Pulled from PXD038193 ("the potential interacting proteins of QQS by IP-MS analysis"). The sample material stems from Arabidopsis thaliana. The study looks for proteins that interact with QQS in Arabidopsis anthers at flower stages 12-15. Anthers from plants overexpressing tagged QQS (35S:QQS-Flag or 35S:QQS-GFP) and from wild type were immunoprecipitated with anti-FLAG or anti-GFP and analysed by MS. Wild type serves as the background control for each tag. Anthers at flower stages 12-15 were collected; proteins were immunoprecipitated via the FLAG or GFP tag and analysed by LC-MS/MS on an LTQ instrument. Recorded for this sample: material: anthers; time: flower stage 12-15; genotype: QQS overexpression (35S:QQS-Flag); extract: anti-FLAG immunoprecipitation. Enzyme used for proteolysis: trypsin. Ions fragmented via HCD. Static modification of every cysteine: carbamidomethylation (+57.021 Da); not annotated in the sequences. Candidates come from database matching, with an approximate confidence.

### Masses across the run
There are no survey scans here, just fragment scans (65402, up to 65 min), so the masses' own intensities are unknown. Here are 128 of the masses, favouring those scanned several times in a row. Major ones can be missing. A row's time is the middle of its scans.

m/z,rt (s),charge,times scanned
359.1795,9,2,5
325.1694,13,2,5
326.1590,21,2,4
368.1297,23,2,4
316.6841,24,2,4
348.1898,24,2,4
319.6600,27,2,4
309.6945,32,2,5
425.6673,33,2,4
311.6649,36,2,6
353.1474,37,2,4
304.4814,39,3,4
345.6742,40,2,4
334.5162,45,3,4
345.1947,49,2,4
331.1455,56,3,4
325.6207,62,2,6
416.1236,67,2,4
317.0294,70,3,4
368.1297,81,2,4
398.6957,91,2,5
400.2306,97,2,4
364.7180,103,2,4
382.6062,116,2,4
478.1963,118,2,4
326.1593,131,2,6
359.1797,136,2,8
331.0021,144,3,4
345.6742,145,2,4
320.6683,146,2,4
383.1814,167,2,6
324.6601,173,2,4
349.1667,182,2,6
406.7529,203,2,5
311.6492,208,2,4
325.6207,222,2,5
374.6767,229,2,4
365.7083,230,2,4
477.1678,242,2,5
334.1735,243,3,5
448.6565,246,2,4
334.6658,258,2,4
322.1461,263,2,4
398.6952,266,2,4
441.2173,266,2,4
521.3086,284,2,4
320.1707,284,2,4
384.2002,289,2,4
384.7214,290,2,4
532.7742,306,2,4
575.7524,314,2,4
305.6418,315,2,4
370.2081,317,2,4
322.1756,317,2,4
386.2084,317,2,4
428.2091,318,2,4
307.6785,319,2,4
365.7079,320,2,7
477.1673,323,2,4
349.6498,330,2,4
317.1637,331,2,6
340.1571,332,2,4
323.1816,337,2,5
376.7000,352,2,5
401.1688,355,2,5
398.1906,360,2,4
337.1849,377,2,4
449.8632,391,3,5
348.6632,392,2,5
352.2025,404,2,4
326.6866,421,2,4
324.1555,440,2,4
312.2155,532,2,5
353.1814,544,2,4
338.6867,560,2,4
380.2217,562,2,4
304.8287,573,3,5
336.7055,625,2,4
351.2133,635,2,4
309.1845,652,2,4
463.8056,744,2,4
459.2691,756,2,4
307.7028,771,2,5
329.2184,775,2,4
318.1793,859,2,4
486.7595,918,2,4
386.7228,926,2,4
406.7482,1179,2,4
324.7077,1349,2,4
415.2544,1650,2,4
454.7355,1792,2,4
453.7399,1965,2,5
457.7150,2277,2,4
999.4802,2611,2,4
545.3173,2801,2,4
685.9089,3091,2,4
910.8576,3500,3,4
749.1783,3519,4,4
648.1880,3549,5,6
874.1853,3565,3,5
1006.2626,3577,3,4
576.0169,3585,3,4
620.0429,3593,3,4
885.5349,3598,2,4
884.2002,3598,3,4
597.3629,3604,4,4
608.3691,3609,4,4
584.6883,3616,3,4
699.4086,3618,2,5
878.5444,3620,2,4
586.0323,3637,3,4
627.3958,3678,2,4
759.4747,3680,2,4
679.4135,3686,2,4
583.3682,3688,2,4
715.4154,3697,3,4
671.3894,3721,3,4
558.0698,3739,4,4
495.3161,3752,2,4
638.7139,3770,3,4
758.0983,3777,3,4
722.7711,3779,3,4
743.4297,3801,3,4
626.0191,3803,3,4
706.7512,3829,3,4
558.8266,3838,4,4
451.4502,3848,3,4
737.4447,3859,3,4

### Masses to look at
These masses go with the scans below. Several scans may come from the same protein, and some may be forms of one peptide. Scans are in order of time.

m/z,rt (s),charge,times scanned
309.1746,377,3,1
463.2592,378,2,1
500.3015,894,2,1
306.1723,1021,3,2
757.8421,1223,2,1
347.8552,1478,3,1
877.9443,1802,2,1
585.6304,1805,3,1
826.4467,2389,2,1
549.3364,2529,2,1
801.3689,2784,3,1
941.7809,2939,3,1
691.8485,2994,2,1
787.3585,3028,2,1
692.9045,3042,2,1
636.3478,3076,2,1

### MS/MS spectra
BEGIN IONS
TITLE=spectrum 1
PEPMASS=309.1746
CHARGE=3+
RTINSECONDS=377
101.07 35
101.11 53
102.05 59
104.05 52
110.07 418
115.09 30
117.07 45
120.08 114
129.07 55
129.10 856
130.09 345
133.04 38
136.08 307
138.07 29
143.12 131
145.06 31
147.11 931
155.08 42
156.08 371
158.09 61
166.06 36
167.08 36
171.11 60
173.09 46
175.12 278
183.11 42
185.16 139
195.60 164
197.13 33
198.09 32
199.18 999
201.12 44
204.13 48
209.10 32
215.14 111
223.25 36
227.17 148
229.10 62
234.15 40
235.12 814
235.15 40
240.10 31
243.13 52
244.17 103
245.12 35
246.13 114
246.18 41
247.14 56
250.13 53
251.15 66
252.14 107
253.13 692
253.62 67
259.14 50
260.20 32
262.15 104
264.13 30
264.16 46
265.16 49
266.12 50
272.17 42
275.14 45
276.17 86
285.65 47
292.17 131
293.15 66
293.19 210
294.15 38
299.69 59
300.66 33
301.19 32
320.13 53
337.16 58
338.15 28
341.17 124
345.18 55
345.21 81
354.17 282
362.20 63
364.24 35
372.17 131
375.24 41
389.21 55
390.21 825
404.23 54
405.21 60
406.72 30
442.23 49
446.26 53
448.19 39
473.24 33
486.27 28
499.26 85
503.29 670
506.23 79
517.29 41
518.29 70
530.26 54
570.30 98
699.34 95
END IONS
Match: LIEAHQSK
Certainty: 0.99
Peak labels:
| m/z | ion |
|---|---|
| 147.11 | y1 |
| 234.15 | y2 |
| 362.20 | y3 |
| 499.26 | y4 |
| 250.13 | y4^2 |
| 570.30 | y5 |
| 285.65 | y5^2 |
| 699.34 | y6 |
| 406.72 | y7^2 |
| 227.17 | b2 |
| 390.21 | b7^2 |
| 129.10 | y1-H2O |
| 130.09 | y1-NH3 |
| 345.18 | y3-NH3 |
| 173.09 | y3-NH3^2 |
| 341.17 | y6-H2O^2 |
| 199.18 | a2 |
| 320.13 | int. EAH-H2O |
| 337.16 | int. AHQ |
| 338.15 | int. EAH |
| 101.07 | imm Q |
| 101.11 | imm K |
| 102.05 | imm E |
| 110.07 | imm H |

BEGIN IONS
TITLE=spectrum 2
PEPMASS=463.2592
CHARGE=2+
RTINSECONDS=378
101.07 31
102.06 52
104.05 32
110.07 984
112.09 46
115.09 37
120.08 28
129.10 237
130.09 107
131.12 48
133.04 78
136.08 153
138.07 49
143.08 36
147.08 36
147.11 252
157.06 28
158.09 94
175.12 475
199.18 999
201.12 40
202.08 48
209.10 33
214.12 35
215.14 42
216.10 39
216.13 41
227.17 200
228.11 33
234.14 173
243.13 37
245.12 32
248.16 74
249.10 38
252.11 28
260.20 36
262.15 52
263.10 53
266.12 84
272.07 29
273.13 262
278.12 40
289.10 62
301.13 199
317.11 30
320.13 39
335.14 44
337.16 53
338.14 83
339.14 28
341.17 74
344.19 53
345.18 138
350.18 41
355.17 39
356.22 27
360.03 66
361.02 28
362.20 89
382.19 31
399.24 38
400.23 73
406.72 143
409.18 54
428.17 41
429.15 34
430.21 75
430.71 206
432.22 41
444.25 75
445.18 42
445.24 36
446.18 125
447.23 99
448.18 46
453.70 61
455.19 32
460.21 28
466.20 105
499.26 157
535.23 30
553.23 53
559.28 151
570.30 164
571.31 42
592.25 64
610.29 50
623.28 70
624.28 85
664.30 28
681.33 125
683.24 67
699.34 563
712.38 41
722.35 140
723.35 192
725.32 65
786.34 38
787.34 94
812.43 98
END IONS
The same neutral mass as scan 1, at another charge and at about the same time. The peaks in common include that scan's b2, y1, y2, y3, y4, y5, y6 and y7^2.
Match: LIEAHQSK
Certainty: 0.99
Peak labels:
| m/z | ion |
|---|---|
| 147.11 | y1 |
| 234.14 | y2 |
| 362.20 | y3 |
| 499.26 | y4 |
| 570.30 | y5 |
| 699.34 | y6 |
| 350.18 | y6^2 |
| 812.43 | y7 |
| 406.72 | y7^2 |
| 227.17 | b2 |
| 356.22 | b3 |
| 129.10 | y1-H2O |
| 130.09 | y1-NH3 |
| 216.13 | y2-H2O |
| 344.19 | y3-H2O |
| 681.33 | y6-H2O |
| 341.17 | y6-H2O^2 |
| 199.18 | a2 |
| 209.10 | int. AH |
| 215.14 | int. IE-CO |
| 216.10 | int. QS |
| 243.13 | int. IE |
| 266.12 | int. HQ |
| 320.13 | int. EAH-H2O |
| 337.16 | int. AHQ |
| 338.14 | int. EAH |
| 466.20 | int. EAHQ |
| 101.07 | imm Q |
| 102.06 | imm E |
| 110.07 | imm H |

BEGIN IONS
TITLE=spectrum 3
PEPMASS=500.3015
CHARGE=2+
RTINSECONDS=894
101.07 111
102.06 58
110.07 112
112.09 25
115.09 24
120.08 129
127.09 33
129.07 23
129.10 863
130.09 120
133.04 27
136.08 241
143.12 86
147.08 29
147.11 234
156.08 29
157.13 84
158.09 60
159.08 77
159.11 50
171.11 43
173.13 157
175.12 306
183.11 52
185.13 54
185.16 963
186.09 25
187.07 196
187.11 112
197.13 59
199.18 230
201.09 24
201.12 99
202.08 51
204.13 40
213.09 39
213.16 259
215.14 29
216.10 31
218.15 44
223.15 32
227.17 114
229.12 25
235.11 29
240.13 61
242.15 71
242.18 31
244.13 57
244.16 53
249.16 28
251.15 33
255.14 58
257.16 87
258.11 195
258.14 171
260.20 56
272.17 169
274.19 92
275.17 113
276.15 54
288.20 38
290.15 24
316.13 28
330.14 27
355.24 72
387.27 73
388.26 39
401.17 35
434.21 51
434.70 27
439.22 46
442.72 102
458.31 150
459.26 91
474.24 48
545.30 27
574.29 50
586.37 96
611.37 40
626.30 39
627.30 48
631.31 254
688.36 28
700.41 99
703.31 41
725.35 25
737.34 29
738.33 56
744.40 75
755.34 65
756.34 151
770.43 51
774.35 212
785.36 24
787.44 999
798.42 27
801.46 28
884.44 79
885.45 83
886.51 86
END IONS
Match: LVSNQAIVR
Certainty: 0.99
Peak labels:
| m/z | ion |
|---|---|
| 175.12 | y1 |
| 274.19 | y2 |
| 387.27 | y3 |
| 458.31 | y4 |
| 586.37 | y5 |
| 700.41 | y6 |
| 787.44 | y7 |
| 886.51 | y8 |
| 213.16 | b2 |
| 158.09 | y1-NH3 |
| 257.16 | y2-NH3 |
| 185.16 | a2 |
| 330.14 | int. SNQ |
| 401.17 | int. SNQA |
| 101.07 | imm Q |
| 112.09 | imm R-NH3 |

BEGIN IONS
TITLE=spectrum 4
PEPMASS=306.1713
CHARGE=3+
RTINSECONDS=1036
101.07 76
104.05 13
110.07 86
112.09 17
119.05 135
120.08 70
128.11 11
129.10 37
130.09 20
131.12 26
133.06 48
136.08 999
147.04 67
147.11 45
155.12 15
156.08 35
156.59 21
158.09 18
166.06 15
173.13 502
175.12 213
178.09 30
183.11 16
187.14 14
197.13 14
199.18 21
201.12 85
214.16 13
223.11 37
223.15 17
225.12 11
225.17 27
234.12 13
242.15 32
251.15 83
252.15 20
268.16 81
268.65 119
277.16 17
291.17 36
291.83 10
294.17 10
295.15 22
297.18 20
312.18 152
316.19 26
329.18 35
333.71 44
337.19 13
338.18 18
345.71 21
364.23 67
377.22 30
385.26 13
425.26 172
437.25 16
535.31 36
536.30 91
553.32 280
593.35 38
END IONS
Match: YSLQIHR
Certainty: 0.99
Peak labels:
| m/z | ion |
|---|---|
| 175.12 | y1 |
| 312.18 | y2 |
| 156.59 | y2^2 |
| 425.26 | y3 |
| 553.32 | y4 |
| 277.16 | y4^2 |
| 333.71 | y5^2 |
| 377.22 | y6^2 |
| 158.09 | y1-NH3 |
| 295.15 | y2-NH3 |
| 535.31 | y4-H2O |
| 536.30 | y4-NH3 |
| 268.65 | y4-NH3^2 |
| 223.11 | a2 |
| 173.13 | int. SL-CO |
| 183.11 | int. SL-H2O |
| 201.12 | int. SL |
| 214.16 | int. LQ-CO |
| 223.15 | int. IH-CO |
| 242.15 | int. LQ |
| 251.15 | int. IH |
| 329.18 | int. SLQ |
| 101.07 | imm Q |
| 110.07 | imm H |
| 112.09 | imm R-NH3 |
| 136.08 | imm Y |

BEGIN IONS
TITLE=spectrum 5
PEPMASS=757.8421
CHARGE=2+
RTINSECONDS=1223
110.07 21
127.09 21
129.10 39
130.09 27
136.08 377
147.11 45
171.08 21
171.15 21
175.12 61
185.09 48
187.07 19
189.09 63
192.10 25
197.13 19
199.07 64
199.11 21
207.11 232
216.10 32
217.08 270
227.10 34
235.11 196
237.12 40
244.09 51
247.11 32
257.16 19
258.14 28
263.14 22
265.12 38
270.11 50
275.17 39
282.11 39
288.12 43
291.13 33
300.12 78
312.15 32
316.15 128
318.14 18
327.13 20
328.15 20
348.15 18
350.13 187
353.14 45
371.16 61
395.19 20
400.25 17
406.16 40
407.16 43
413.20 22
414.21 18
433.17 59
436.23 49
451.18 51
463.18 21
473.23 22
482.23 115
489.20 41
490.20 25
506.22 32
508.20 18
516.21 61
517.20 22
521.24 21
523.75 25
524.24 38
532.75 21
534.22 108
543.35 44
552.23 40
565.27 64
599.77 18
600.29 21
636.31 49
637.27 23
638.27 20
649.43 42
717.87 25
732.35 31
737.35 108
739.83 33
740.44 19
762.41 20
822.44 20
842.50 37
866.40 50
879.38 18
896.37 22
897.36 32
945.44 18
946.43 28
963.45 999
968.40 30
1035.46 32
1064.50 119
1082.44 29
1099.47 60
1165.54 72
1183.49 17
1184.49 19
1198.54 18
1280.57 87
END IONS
Match: YADTTPETAENFR
Certainty: 0.99
Peak labels:
| m/z | ion |
|---|---|
| 175.12 | y1 |
| 436.23 | y3 |
| 565.27 | y4 |
| 636.31 | y5 |
| 737.35 | y6 |
| 866.40 | y7 |
| 963.45 | y8 |
| 482.23 | y8^2 |
| 1064.50 | y9 |
| 532.75 | y9^2 |
| 1165.54 | y10 |
| 1280.57 | y11 |
| 235.11 | b2 |
| 350.13 | b3 |
| 451.18 | b4 |
| 552.23 | b5 |
| 945.44 | y8-H2O |
| 946.43 | y8-NH3 |
| 473.23 | y8-H2O^2 |
| 523.75 | y9-H2O^2 |
| 524.24 | y9-NH3^2 |
| 433.17 | b4-H2O |
| 534.22 | b5-H2O |
| 207.11 | a2 |
| 187.07 | int. AD |
| 189.09 | int. DT-CO |
| 199.07 | int. DT-H2O |
| 199.11 | int. TP |
| 216.10 | int. EN-CO |
| 217.08 | int. DT |
| 227.10 | int. PE |
| 244.09 | int. EN |
| 270.11 | int. ADT-H2O |
| 288.12 | int. ADT |
| 328.15 | int. TPE |
| 136.08 | imm Y |

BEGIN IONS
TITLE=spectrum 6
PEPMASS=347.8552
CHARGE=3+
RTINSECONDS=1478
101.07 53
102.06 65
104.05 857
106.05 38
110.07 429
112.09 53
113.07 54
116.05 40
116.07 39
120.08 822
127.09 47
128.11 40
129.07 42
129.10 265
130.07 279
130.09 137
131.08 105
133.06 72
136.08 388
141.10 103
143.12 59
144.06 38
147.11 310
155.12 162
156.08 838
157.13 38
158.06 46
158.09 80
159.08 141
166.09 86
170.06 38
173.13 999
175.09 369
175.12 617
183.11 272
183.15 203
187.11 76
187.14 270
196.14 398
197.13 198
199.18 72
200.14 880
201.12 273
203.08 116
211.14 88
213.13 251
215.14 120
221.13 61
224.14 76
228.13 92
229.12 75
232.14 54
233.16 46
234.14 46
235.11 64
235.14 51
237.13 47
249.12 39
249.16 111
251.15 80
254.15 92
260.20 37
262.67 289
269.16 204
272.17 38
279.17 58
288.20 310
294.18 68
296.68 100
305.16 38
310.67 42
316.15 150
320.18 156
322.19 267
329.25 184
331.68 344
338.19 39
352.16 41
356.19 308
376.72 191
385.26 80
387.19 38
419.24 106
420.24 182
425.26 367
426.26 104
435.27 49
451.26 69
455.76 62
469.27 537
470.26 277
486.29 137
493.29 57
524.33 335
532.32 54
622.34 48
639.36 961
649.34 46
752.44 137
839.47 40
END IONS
Match: MASIDVHLR
Certainty: 0.99
Peak labels:
| m/z | ion |
|---|---|
| 175.12 | y1 |
| 288.20 | y2 |
| 425.26 | y3 |
| 213.13 | y3^2 |
| 524.33 | y4 |
| 262.67 | y4^2 |
| 639.36 | y5 |
| 320.18 | y5^2 |
| 752.44 | y6 |
| 376.72 | y6^2 |
| 839.47 | y7 |
| 420.24 | y7^2 |
| 455.76 | y8^2 |
| 203.08 | b2 |
| 158.09 | y1-NH3 |
| 622.34 | y5-NH3 |
| 175.09 | a2 |
| 316.15 | int. SID |
| 352.16 | int. DVH |
| 387.19 | int. ASID |
| 104.05 | imm M |
| 110.07 | imm H |
| 112.09 | imm R-NH3 |

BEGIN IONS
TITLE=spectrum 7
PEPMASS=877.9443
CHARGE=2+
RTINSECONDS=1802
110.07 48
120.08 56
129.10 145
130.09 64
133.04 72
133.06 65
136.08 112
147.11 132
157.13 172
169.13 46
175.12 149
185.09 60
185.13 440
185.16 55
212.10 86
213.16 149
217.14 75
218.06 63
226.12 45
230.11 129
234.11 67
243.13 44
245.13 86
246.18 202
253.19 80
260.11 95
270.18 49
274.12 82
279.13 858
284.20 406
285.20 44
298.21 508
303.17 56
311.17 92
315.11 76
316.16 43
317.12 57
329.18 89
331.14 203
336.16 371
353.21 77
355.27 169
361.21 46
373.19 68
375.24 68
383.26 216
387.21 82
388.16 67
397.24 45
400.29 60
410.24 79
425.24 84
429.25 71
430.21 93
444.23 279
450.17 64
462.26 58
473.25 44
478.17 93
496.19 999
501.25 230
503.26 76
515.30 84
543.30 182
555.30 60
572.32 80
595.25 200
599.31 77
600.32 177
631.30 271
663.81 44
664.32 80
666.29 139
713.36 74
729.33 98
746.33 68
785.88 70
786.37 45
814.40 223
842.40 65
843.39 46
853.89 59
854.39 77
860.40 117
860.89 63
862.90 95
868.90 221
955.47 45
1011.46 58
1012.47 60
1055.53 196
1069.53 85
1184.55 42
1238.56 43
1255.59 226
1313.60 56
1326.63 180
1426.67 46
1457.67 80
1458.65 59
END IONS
Match: ALLMAGENLENHTDVK
Certainty: 0.99
Peak labels:
| m/z | ion |
|---|---|
| 147.11 | y1 |
| 246.18 | y2 |
| 361.21 | y3 |
| 462.26 | y4 |
| 599.31 | y5 |
| 713.36 | y6 |
| 842.40 | y7 |
| 1069.53 | y9 |
| 1255.59 | y11 |
| 1326.63 | y12 |
| 1457.67 | y13 |
| 729.33 | y13^2 |
| 785.88 | y14^2 |
| 185.13 | b2 |
| 298.21 | b3 |
| 429.25 | b4 |
| 129.10 | y1-H2O |
| 130.09 | y1-NH3 |
| 1238.56 | y11-NH3 |
| 157.13 | a2 |
| 260.11 | int. MAG |
| 373.19 | int. LMAG |
| 110.07 | imm H |

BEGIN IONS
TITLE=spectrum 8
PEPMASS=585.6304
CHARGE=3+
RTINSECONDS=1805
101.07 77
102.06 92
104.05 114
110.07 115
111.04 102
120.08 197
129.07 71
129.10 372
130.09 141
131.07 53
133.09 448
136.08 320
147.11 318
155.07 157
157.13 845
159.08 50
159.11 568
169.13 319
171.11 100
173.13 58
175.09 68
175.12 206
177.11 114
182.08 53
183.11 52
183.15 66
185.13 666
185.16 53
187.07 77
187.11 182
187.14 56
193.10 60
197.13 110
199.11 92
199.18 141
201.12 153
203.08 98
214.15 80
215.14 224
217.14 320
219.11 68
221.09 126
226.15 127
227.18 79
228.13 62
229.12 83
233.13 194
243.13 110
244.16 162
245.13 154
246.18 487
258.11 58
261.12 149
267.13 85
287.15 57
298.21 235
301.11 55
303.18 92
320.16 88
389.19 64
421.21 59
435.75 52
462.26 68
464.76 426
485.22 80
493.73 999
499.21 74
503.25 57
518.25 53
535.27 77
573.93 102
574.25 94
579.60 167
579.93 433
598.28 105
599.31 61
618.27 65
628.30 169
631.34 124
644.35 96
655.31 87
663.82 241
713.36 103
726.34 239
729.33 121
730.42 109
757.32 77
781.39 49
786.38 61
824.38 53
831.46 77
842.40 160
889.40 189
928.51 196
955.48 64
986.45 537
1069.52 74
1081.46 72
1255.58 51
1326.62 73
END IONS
The same neutral mass as scan 7, at another charge and at about the same time. The peaks in common include that scan's y4, y5, y6, y7, y9, y11, y12 and y13^2.
Match: ALLMAGENLENHTDVK
Certainty: 0.99
Peak labels:
| m/z | ion |
|---|---|
| 147.11 | y1 |
| 246.18 | y2 |
| 462.26 | y4 |
| 599.31 | y5 |
| 713.36 | y6 |
| 842.40 | y7 |
| 955.48 | y8 |
| 1069.52 | y9 |
| 535.27 | y9^2 |
| 1255.58 | y11 |
| 628.30 | y11^2 |
| 1326.62 | y12 |
| 663.82 | y12^2 |
| 729.33 | y13^2 |
| 185.13 | b2 |
| 298.21 | b3 |
| 129.10 | y1-H2O |
| 130.09 | y1-NH3 |
| 824.38 | y7-H2O |
| 655.31 | y12-NH3^2 |
| 157.13 | a2 |
| 258.11 | int. AGE |
| 301.11 | int. GEN |
| 102.06 | imm E |
| 104.05 | imm M |
| 110.07 | imm H |

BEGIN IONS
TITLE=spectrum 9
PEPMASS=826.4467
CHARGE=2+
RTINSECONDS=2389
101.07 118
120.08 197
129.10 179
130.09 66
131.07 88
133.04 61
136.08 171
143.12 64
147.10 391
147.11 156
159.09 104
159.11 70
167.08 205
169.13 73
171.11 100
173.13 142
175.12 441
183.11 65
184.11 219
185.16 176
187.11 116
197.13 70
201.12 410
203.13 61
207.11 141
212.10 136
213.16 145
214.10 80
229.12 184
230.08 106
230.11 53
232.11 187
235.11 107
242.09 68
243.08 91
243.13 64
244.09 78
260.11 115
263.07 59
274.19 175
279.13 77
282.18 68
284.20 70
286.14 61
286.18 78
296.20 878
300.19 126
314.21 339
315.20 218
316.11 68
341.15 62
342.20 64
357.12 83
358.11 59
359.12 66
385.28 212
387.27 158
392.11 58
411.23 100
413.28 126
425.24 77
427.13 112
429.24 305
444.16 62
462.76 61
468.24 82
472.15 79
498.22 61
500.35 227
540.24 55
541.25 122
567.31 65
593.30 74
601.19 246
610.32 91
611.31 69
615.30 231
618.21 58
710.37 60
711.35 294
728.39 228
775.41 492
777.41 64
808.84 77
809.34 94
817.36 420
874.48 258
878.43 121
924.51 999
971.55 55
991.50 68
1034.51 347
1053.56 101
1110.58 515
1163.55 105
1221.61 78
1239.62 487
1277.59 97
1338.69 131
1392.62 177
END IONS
Match: LSLVEGEPVLGENPAK
Certainty: 0.99
Peak labels:
| m/z | ion |
|---|---|
| 147.11 | y1 |
| 315.20 | y3 |
| 429.24 | y4 |
| 462.76 | y9^2 |
| 1053.56 | y10 |
| 1110.58 | y11 |
| 1239.62 | y12 |
| 1338.69 | y13 |
| 201.12 | b2 |
| 314.21 | b3 |
| 413.28 | b4 |
| 728.39 | b7 |
| 924.51 | b9 |
| 129.10 | y1-H2O |
| 130.09 | y1-NH3 |
| 1221.61 | y12-H2O |
| 611.31 | y12-H2O^2 |
| 183.11 | b2-H2O |
| 296.20 | b3-H2O |
| 710.37 | b7-H2O |
| 173.13 | a2 |
| 385.28 | a4 |
| 282.18 | int. SLV-H2O |
| 286.14 | int. VEG |
| 300.19 | int. SLV |
| 316.11 | int. EGE |
| 341.15 | int. ENP |
| 342.20 | int. LVE |
| 610.32 | int. PVLGEN |
Likely also present: QMDNECVCDLLVR, charge 2, m/z 826.36; its peaks: y1 175.12, b2 260.11, y2 274.19, y3 387.27, y4 500.35, y6 775.41, y7 874.48, y8 1034.51, y9 1163.55, y10 1277.59, y11 1392.62

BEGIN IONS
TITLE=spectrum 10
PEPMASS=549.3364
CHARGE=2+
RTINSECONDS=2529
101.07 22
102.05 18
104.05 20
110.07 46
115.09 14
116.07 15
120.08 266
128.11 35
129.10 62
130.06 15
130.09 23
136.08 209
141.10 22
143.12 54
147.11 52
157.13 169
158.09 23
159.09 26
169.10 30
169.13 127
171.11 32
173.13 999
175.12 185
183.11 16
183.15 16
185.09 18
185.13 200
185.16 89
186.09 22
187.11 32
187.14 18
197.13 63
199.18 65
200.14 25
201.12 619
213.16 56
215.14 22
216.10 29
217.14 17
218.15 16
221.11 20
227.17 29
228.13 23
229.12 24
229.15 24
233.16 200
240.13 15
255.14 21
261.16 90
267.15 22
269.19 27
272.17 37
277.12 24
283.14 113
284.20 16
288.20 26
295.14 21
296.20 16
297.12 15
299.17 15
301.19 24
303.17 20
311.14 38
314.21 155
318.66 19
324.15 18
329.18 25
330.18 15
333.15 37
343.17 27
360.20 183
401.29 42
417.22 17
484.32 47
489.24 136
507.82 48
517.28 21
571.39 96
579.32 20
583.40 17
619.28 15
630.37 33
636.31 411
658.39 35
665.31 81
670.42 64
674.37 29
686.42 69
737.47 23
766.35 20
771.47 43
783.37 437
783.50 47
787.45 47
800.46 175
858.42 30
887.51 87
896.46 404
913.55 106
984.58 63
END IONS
Match: IAINDGILLR
Certainty: 0.90
Peak labels:
| m/z | ion |
|---|---|
| 175.12 | y1 |
| 288.20 | y2 |
| 401.29 | y3 |
| 571.39 | y5 |
| 686.42 | y6 |
| 800.46 | y7 |
| 913.55 | y8 |
| 984.58 | y9 |
| 185.13 | b2 |
| 158.09 | y1-NH3 |
| 157.13 | a2 |

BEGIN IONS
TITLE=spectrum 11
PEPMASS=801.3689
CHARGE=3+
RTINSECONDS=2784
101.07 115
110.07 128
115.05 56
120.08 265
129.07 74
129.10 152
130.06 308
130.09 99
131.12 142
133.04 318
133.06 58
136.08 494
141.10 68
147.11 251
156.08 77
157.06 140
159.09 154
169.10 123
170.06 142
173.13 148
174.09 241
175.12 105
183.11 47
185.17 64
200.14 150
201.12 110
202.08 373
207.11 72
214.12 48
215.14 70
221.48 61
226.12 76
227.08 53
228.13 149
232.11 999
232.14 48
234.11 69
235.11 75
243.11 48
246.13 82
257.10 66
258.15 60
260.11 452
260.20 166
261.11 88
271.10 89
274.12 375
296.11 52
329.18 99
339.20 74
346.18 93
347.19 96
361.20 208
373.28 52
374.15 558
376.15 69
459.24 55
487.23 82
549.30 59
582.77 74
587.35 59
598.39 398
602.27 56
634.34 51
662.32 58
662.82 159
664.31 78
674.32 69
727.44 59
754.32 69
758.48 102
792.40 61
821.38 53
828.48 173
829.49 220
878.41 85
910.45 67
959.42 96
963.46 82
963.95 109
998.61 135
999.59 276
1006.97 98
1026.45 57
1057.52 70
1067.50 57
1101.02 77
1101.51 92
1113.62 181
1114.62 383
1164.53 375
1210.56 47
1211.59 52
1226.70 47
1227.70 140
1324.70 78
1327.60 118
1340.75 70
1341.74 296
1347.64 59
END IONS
Match: NSSTSGLNFFHNGEFESSLAEK
Certainty: 0.99
Peak labels:
| m/z | ion |
|---|---|
| 147.11 | y1 |
| 347.19 | y3 |
| 634.34 | y6 |
| 910.45 | y8 |
| 1210.56 | y11 |
| 1347.64 | y12 |
| 674.32 | y12^2 |
| 821.38 | y14^2 |
| 878.41 | y15^2 |
| 963.46 | y17^2 |
| 1006.97 | y18^2 |
| 1057.52 | y19^2 |
| 1101.02 | y20^2 |
| 202.08 | b2 |
| 129.10 | y1-H2O |
| 130.09 | y1-NH3 |
| 258.15 | y2-H2O |
| 329.18 | y3-H2O |
| 271.10 | b3-H2O |
| 174.09 | a2 |
| 110.07 | imm H |
| 120.08 | imm F |
| 963.95 | y17^2 iso1 |
Likely also present: CVNLDGLTEPQILK, charge 2, m/z 800.43; its peaks: b2 260.11, y2 260.20, y3 373.28, b3 374.15, b4 487.23, y5 598.39, b5 602.27, y6 727.44, y7 828.48, y10 1113.62, y11 1226.70, y12 1340.75

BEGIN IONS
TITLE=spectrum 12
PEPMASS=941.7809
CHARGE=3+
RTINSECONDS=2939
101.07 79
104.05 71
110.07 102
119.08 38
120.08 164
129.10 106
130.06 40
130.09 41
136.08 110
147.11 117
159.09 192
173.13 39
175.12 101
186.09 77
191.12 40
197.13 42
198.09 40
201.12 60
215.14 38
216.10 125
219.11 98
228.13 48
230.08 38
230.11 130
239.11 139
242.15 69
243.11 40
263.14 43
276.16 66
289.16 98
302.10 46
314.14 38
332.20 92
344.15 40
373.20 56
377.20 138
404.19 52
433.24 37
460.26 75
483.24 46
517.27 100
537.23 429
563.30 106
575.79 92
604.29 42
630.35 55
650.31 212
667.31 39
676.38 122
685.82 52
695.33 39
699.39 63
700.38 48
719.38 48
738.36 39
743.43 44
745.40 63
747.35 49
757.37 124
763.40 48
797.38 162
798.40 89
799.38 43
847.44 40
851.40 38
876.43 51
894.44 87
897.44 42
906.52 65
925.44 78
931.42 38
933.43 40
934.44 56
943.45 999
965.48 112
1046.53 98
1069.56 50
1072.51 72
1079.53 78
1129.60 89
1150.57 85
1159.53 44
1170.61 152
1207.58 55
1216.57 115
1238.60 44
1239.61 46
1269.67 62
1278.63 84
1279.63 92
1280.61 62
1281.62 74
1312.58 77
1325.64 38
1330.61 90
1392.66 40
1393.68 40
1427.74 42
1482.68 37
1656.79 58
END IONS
Match: HTGPGILSMANAGANTNGSQFFICTEK
Certainty: 0.98
Peak labels:
| m/z | ion |
|---|---|
| 147.11 | y1 |
| 276.16 | y2 |
| 377.20 | y3 |
| 537.23 | y4 |
| 650.31 | y5 |
| 797.38 | y6 |
| 1072.51 | y8 |
| 1159.53 | y9 |
| 1216.57 | y10 |
| 1330.61 | y11 |
| 239.11 | b2 |
| 563.30 | b6 |
| 676.38 | b7 |
| 763.40 | b8 |
| 894.44 | b9 |
| 965.48 | b10 |
| 483.24 | b10^2 |
| 1079.53 | b11 |
| 1150.57 | b12 |
| 575.79 | b12^2 |
| 1207.58 | b13 |
| 604.29 | b13^2 |
| 1278.63 | b14 |
| 1392.66 | b15 |
| 747.35 | b16^2 |
| 129.10 | y1-H2O |
| 130.09 | y1-NH3 |
| 1312.58 | y11-H2O |
| 745.40 | b8-H2O |
| 373.20 | b8-H2O^2 |
| 876.43 | b9-H2O |
| 738.36 | b16-H2O^2 |
| 931.42 | b20-H2O^2 |
| 243.11 | int. NAG |
| 314.14 | int. ANAG |
| 344.15 | int. GANT |
| 101.07 | imm Q |
| 104.05 | imm M |
| 110.07 | imm H |
| 120.08 | imm F |
| 1279.63 | b14 iso1 |

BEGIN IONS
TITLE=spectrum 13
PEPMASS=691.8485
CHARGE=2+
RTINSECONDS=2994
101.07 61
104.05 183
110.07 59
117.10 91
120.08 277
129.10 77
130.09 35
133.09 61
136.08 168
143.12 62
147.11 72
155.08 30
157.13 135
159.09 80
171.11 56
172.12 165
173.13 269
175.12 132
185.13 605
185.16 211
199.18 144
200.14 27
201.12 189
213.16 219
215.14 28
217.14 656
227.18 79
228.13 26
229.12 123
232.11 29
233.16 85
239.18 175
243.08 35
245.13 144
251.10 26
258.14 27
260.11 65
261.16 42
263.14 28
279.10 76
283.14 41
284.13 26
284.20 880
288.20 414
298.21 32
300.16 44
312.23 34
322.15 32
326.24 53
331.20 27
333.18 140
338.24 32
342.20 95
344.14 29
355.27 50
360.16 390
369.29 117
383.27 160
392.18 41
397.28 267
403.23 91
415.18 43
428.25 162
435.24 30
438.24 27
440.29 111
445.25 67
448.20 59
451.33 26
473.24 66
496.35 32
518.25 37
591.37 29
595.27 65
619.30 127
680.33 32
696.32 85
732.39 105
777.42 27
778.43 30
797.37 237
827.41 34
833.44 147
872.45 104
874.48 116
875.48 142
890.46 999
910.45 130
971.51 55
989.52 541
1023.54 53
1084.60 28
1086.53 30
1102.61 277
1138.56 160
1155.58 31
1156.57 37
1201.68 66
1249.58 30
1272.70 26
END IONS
Match: MIDLITTFDGEK
Certainty: 0.99
Peak labels:
| m/z | ion |
|---|---|
| 147.11 | y1 |
| 333.18 | y3 |
| 448.20 | y4 |
| 595.27 | y5 |
| 696.32 | y6 |
| 797.37 | y7 |
| 910.45 | y8 |
| 1023.54 | y9 |
| 1138.56 | y10 |
| 245.13 | b2 |
| 360.16 | b3 |
| 473.24 | b4 |
| 129.10 | y1-H2O |
| 130.09 | y1-NH3 |
| 258.14 | y2-H2O |
| 217.14 | a2 |
| 445.25 | a4 |
| 342.20 | int. IDL |
| 104.05 | imm M |
| 120.08 | imm F |

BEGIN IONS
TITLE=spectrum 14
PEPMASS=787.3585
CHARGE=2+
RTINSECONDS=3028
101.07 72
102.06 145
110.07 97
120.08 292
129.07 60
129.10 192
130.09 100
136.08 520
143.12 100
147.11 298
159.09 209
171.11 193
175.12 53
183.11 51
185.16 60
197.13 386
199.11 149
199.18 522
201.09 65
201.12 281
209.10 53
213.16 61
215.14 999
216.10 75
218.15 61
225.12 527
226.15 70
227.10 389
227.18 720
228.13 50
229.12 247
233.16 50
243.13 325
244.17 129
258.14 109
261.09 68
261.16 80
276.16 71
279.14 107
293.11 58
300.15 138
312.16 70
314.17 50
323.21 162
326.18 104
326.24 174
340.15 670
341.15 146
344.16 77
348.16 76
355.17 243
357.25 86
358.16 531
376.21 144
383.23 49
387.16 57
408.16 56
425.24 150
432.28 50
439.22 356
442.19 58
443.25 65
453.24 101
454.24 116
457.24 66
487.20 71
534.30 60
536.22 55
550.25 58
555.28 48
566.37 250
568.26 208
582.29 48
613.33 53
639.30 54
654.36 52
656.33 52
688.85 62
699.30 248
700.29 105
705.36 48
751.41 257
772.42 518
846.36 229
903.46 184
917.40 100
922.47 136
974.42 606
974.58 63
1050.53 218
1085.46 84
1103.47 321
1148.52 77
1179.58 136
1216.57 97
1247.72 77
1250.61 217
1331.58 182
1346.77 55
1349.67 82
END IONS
Match: ELDLEGAFMEYEK
Certainty: 0.99
Peak labels:
| m/z | ion |
|---|---|
| 147.11 | y1 |
| 276.16 | y2 |
| 439.22 | y3 |
| 568.26 | y4 |
| 699.30 | y5 |
| 846.36 | y6 |
| 917.40 | y7 |
| 974.42 | y8 |
| 1103.47 | y9 |
| 1216.57 | y10 |
| 1331.58 | y11 |
| 243.13 | b2 |
| 358.16 | b3 |
| 129.10 | y1-H2O |
| 130.09 | y1-NH3 |
| 258.14 | y2-H2O |
| 550.25 | y4-H2O |
| 1085.46 | y9-H2O |
| 225.12 | b2-H2O |
| 340.15 | b3-H2O |
| 453.24 | b4-H2O |
| 582.29 | b5-H2O |
| 639.30 | b6-H2O |
| 102.06 | a1 |
| 215.14 | a2 |
| 101.07 | int. GA-CO |
| 129.07 | int. GA |
| 201.12 | int. LD-CO |
| 229.12 | int. LD |
| 261.09 | int. ME |
| 293.11 | int. EY |
| 300.15 | int. LEG |
| 408.16 | int. FME |
| 120.08 | imm F |
| 136.08 | imm Y |

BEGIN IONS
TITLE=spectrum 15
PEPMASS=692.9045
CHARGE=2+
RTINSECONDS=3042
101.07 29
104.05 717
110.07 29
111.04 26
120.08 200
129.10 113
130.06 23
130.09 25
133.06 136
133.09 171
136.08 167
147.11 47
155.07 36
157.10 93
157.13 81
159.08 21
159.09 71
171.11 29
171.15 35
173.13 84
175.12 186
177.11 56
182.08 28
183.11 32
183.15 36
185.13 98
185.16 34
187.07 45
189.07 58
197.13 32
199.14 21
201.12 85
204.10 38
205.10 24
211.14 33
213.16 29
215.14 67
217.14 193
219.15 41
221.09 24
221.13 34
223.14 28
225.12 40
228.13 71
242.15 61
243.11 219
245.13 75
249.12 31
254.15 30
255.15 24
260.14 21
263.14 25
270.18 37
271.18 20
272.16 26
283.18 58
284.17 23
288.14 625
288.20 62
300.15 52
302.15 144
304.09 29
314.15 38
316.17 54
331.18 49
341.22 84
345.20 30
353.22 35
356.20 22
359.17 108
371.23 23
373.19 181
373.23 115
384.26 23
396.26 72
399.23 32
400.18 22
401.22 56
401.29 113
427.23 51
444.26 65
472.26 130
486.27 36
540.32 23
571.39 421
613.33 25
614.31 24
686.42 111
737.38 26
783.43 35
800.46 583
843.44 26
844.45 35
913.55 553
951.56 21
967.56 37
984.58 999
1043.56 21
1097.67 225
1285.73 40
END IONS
Compared with scan 10, the neutral mass is about 287.14 Da heavier. Recurring here: that scan's y1, y2, y3, y5, y6, y7, y8 and y9. Shifted by that mass: scan 10's b2 to 472.26 (b5 here).
Match: VGMIAINDGILLR
Certainty: 0.99
Peak labels:
| m/z | ion |
|---|---|
| 175.12 | y1 |
| 288.20 | y2 |
| 401.29 | y3 |
| 571.39 | y5 |
| 686.42 | y6 |
| 800.46 | y7 |
| 913.55 | y8 |
| 984.58 | y9 |
| 1097.67 | y10 |
| 1285.73 | y12 |
| 157.10 | b2 |
| 288.14 | b3 |
| 401.22 | b4 |
| 472.26 | b5 |
| 271.18 | y2-NH3 |
| 384.26 | y3-NH3 |
| 783.43 | y7-NH3 |
| 967.56 | y9-NH3 |
| 129.10 | a2 |
| 260.14 | a3 |
| 373.23 | a4 |
| 444.26 | a5 |
| 157.13 | int. IA-CO |
| 171.11 | int. GI |
| 185.13 | int. IA |
| 189.07 | int. GM |
| 217.14 | int. MI-CO |
| 228.13 | int. IN |
| 245.13 | int. MI |
| 302.15 | int. GMI |
| 373.19 | int. GMIA |
| 400.18 | int. INDG |
| 104.05 | imm M |

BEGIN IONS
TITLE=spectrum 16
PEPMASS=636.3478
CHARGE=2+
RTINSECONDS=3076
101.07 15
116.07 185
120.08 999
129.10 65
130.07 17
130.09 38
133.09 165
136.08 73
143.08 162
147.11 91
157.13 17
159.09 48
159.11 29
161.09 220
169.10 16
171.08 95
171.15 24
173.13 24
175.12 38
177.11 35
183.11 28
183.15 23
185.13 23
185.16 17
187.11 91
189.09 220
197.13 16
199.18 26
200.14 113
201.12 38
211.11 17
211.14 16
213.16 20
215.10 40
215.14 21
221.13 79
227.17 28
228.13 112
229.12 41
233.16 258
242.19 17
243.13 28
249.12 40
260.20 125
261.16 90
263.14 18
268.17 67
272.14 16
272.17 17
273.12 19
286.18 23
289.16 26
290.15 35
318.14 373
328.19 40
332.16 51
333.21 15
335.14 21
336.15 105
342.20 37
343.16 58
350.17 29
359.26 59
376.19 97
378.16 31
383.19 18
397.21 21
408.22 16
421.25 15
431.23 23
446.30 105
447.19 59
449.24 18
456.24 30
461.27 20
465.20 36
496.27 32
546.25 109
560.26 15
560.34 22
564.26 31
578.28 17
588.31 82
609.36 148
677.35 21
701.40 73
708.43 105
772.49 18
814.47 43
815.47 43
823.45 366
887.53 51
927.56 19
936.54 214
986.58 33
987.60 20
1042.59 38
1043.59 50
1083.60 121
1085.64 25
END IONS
Match: STFLDVYSVLK
Certainty: 0.99
Peak labels:
| m/z | ion |
|---|---|
| 147.11 | y1 |
| 260.20 | y2 |
| 359.26 | y3 |
| 446.30 | y4 |
| 609.36 | y5 |
| 708.43 | y6 |
| 823.45 | y7 |
| 936.54 | y8 |
| 1083.60 | y9 |
| 189.09 | b2 |
| 336.15 | b3 |
| 449.24 | b4 |
| 564.26 | b5 |
| 129.10 | y1-H2O |
| 130.09 | y1-NH3 |
| 242.19 | y2-H2O |
| 171.08 | b2-H2O |
| 318.14 | b3-H2O |
| 431.23 | b4-H2O |
| 546.25 | b5-H2O |
| 161.09 | a2 |
| 421.25 | a4 |
| 159.11 | int. SV-CO |
| 169.10 | int. SV-H2O |
| 185.16 | int. VL-CO |
| 187.11 | int. SV |
| 201.12 | int. LD-CO |
| 213.16 | int. VL |
| 215.10 | int. DV |
| 221.13 | int. TF-CO |
| 229.12 | int. LD |
| 233.16 | int. FL-CO |
| 249.12 | int. TF |
| 261.16 | int. FL |
| 263.14 | int. VY |
| 328.19 | int. LDV |
| 332.16 | int. VYS-H2O |
| 350.17 | int. VYS |
| 376.19 | int. FLD |
| 378.16 | int. DVY |
| 465.20 | int. DVYS |
| 120.08 | imm F |
| 136.08 | imm Y |

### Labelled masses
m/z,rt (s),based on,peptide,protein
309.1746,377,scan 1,LIEAHQSK,FPS2
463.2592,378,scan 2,LIEAHQSK,FPS2
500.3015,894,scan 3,LVSNQAIVR,ABH1
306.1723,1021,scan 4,YSLQIHR,FPS2
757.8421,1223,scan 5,YADTTPETAENFR,CYP19-1
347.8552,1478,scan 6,MASIDVHLR,PPC1
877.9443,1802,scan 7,ALLMAGENLENHTDVK,FPS2
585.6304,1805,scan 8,ALLMAGENLENHTDVK,FPS2
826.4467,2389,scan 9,LSLVEGEPVLGENPAK,ABH1
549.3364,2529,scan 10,IAINDGILLR,FPS2
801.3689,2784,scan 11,NSSTSGLNFFHNGEFESSLAEK,ABH1
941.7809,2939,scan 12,HTGPGILSMANAGANTNGSQFFICTEK,CYP19-1
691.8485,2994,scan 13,MIDLITTFDGEK,FPS2
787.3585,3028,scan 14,ELDLEGAFMEYEK,FPS2
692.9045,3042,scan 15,VGMIAINDGILLR,FPS2
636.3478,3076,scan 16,STFLDVYSVLK,FPS2

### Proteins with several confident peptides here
- Scans 1, 2, 4, 7, 8, 10, 13, 14, 15 and 16: 8 peptides of Farnesyl pyrophosphate synthase 2 (FPS2, Q43315). These scans cover residues 6-16, 114-126, 162-173, 178-184, 203-218, 296-308 and 317-324 of its 342 residues.
- Scans 3, 9 and 11: 3 peptides of Nuclear cap-binding protein subunit 1 (ABH1, Q9SIU2). These scans cover residues 193-214, 604-612 and 679-694 of its 848 residues.
- Scans 5 and 12: 2 peptides of Peptidyl-prolyl cis-trans isomerase CYP19-1 (CYP19-1, Q38900). These scans cover residues 26-38 and 100-126 of its 173 residues.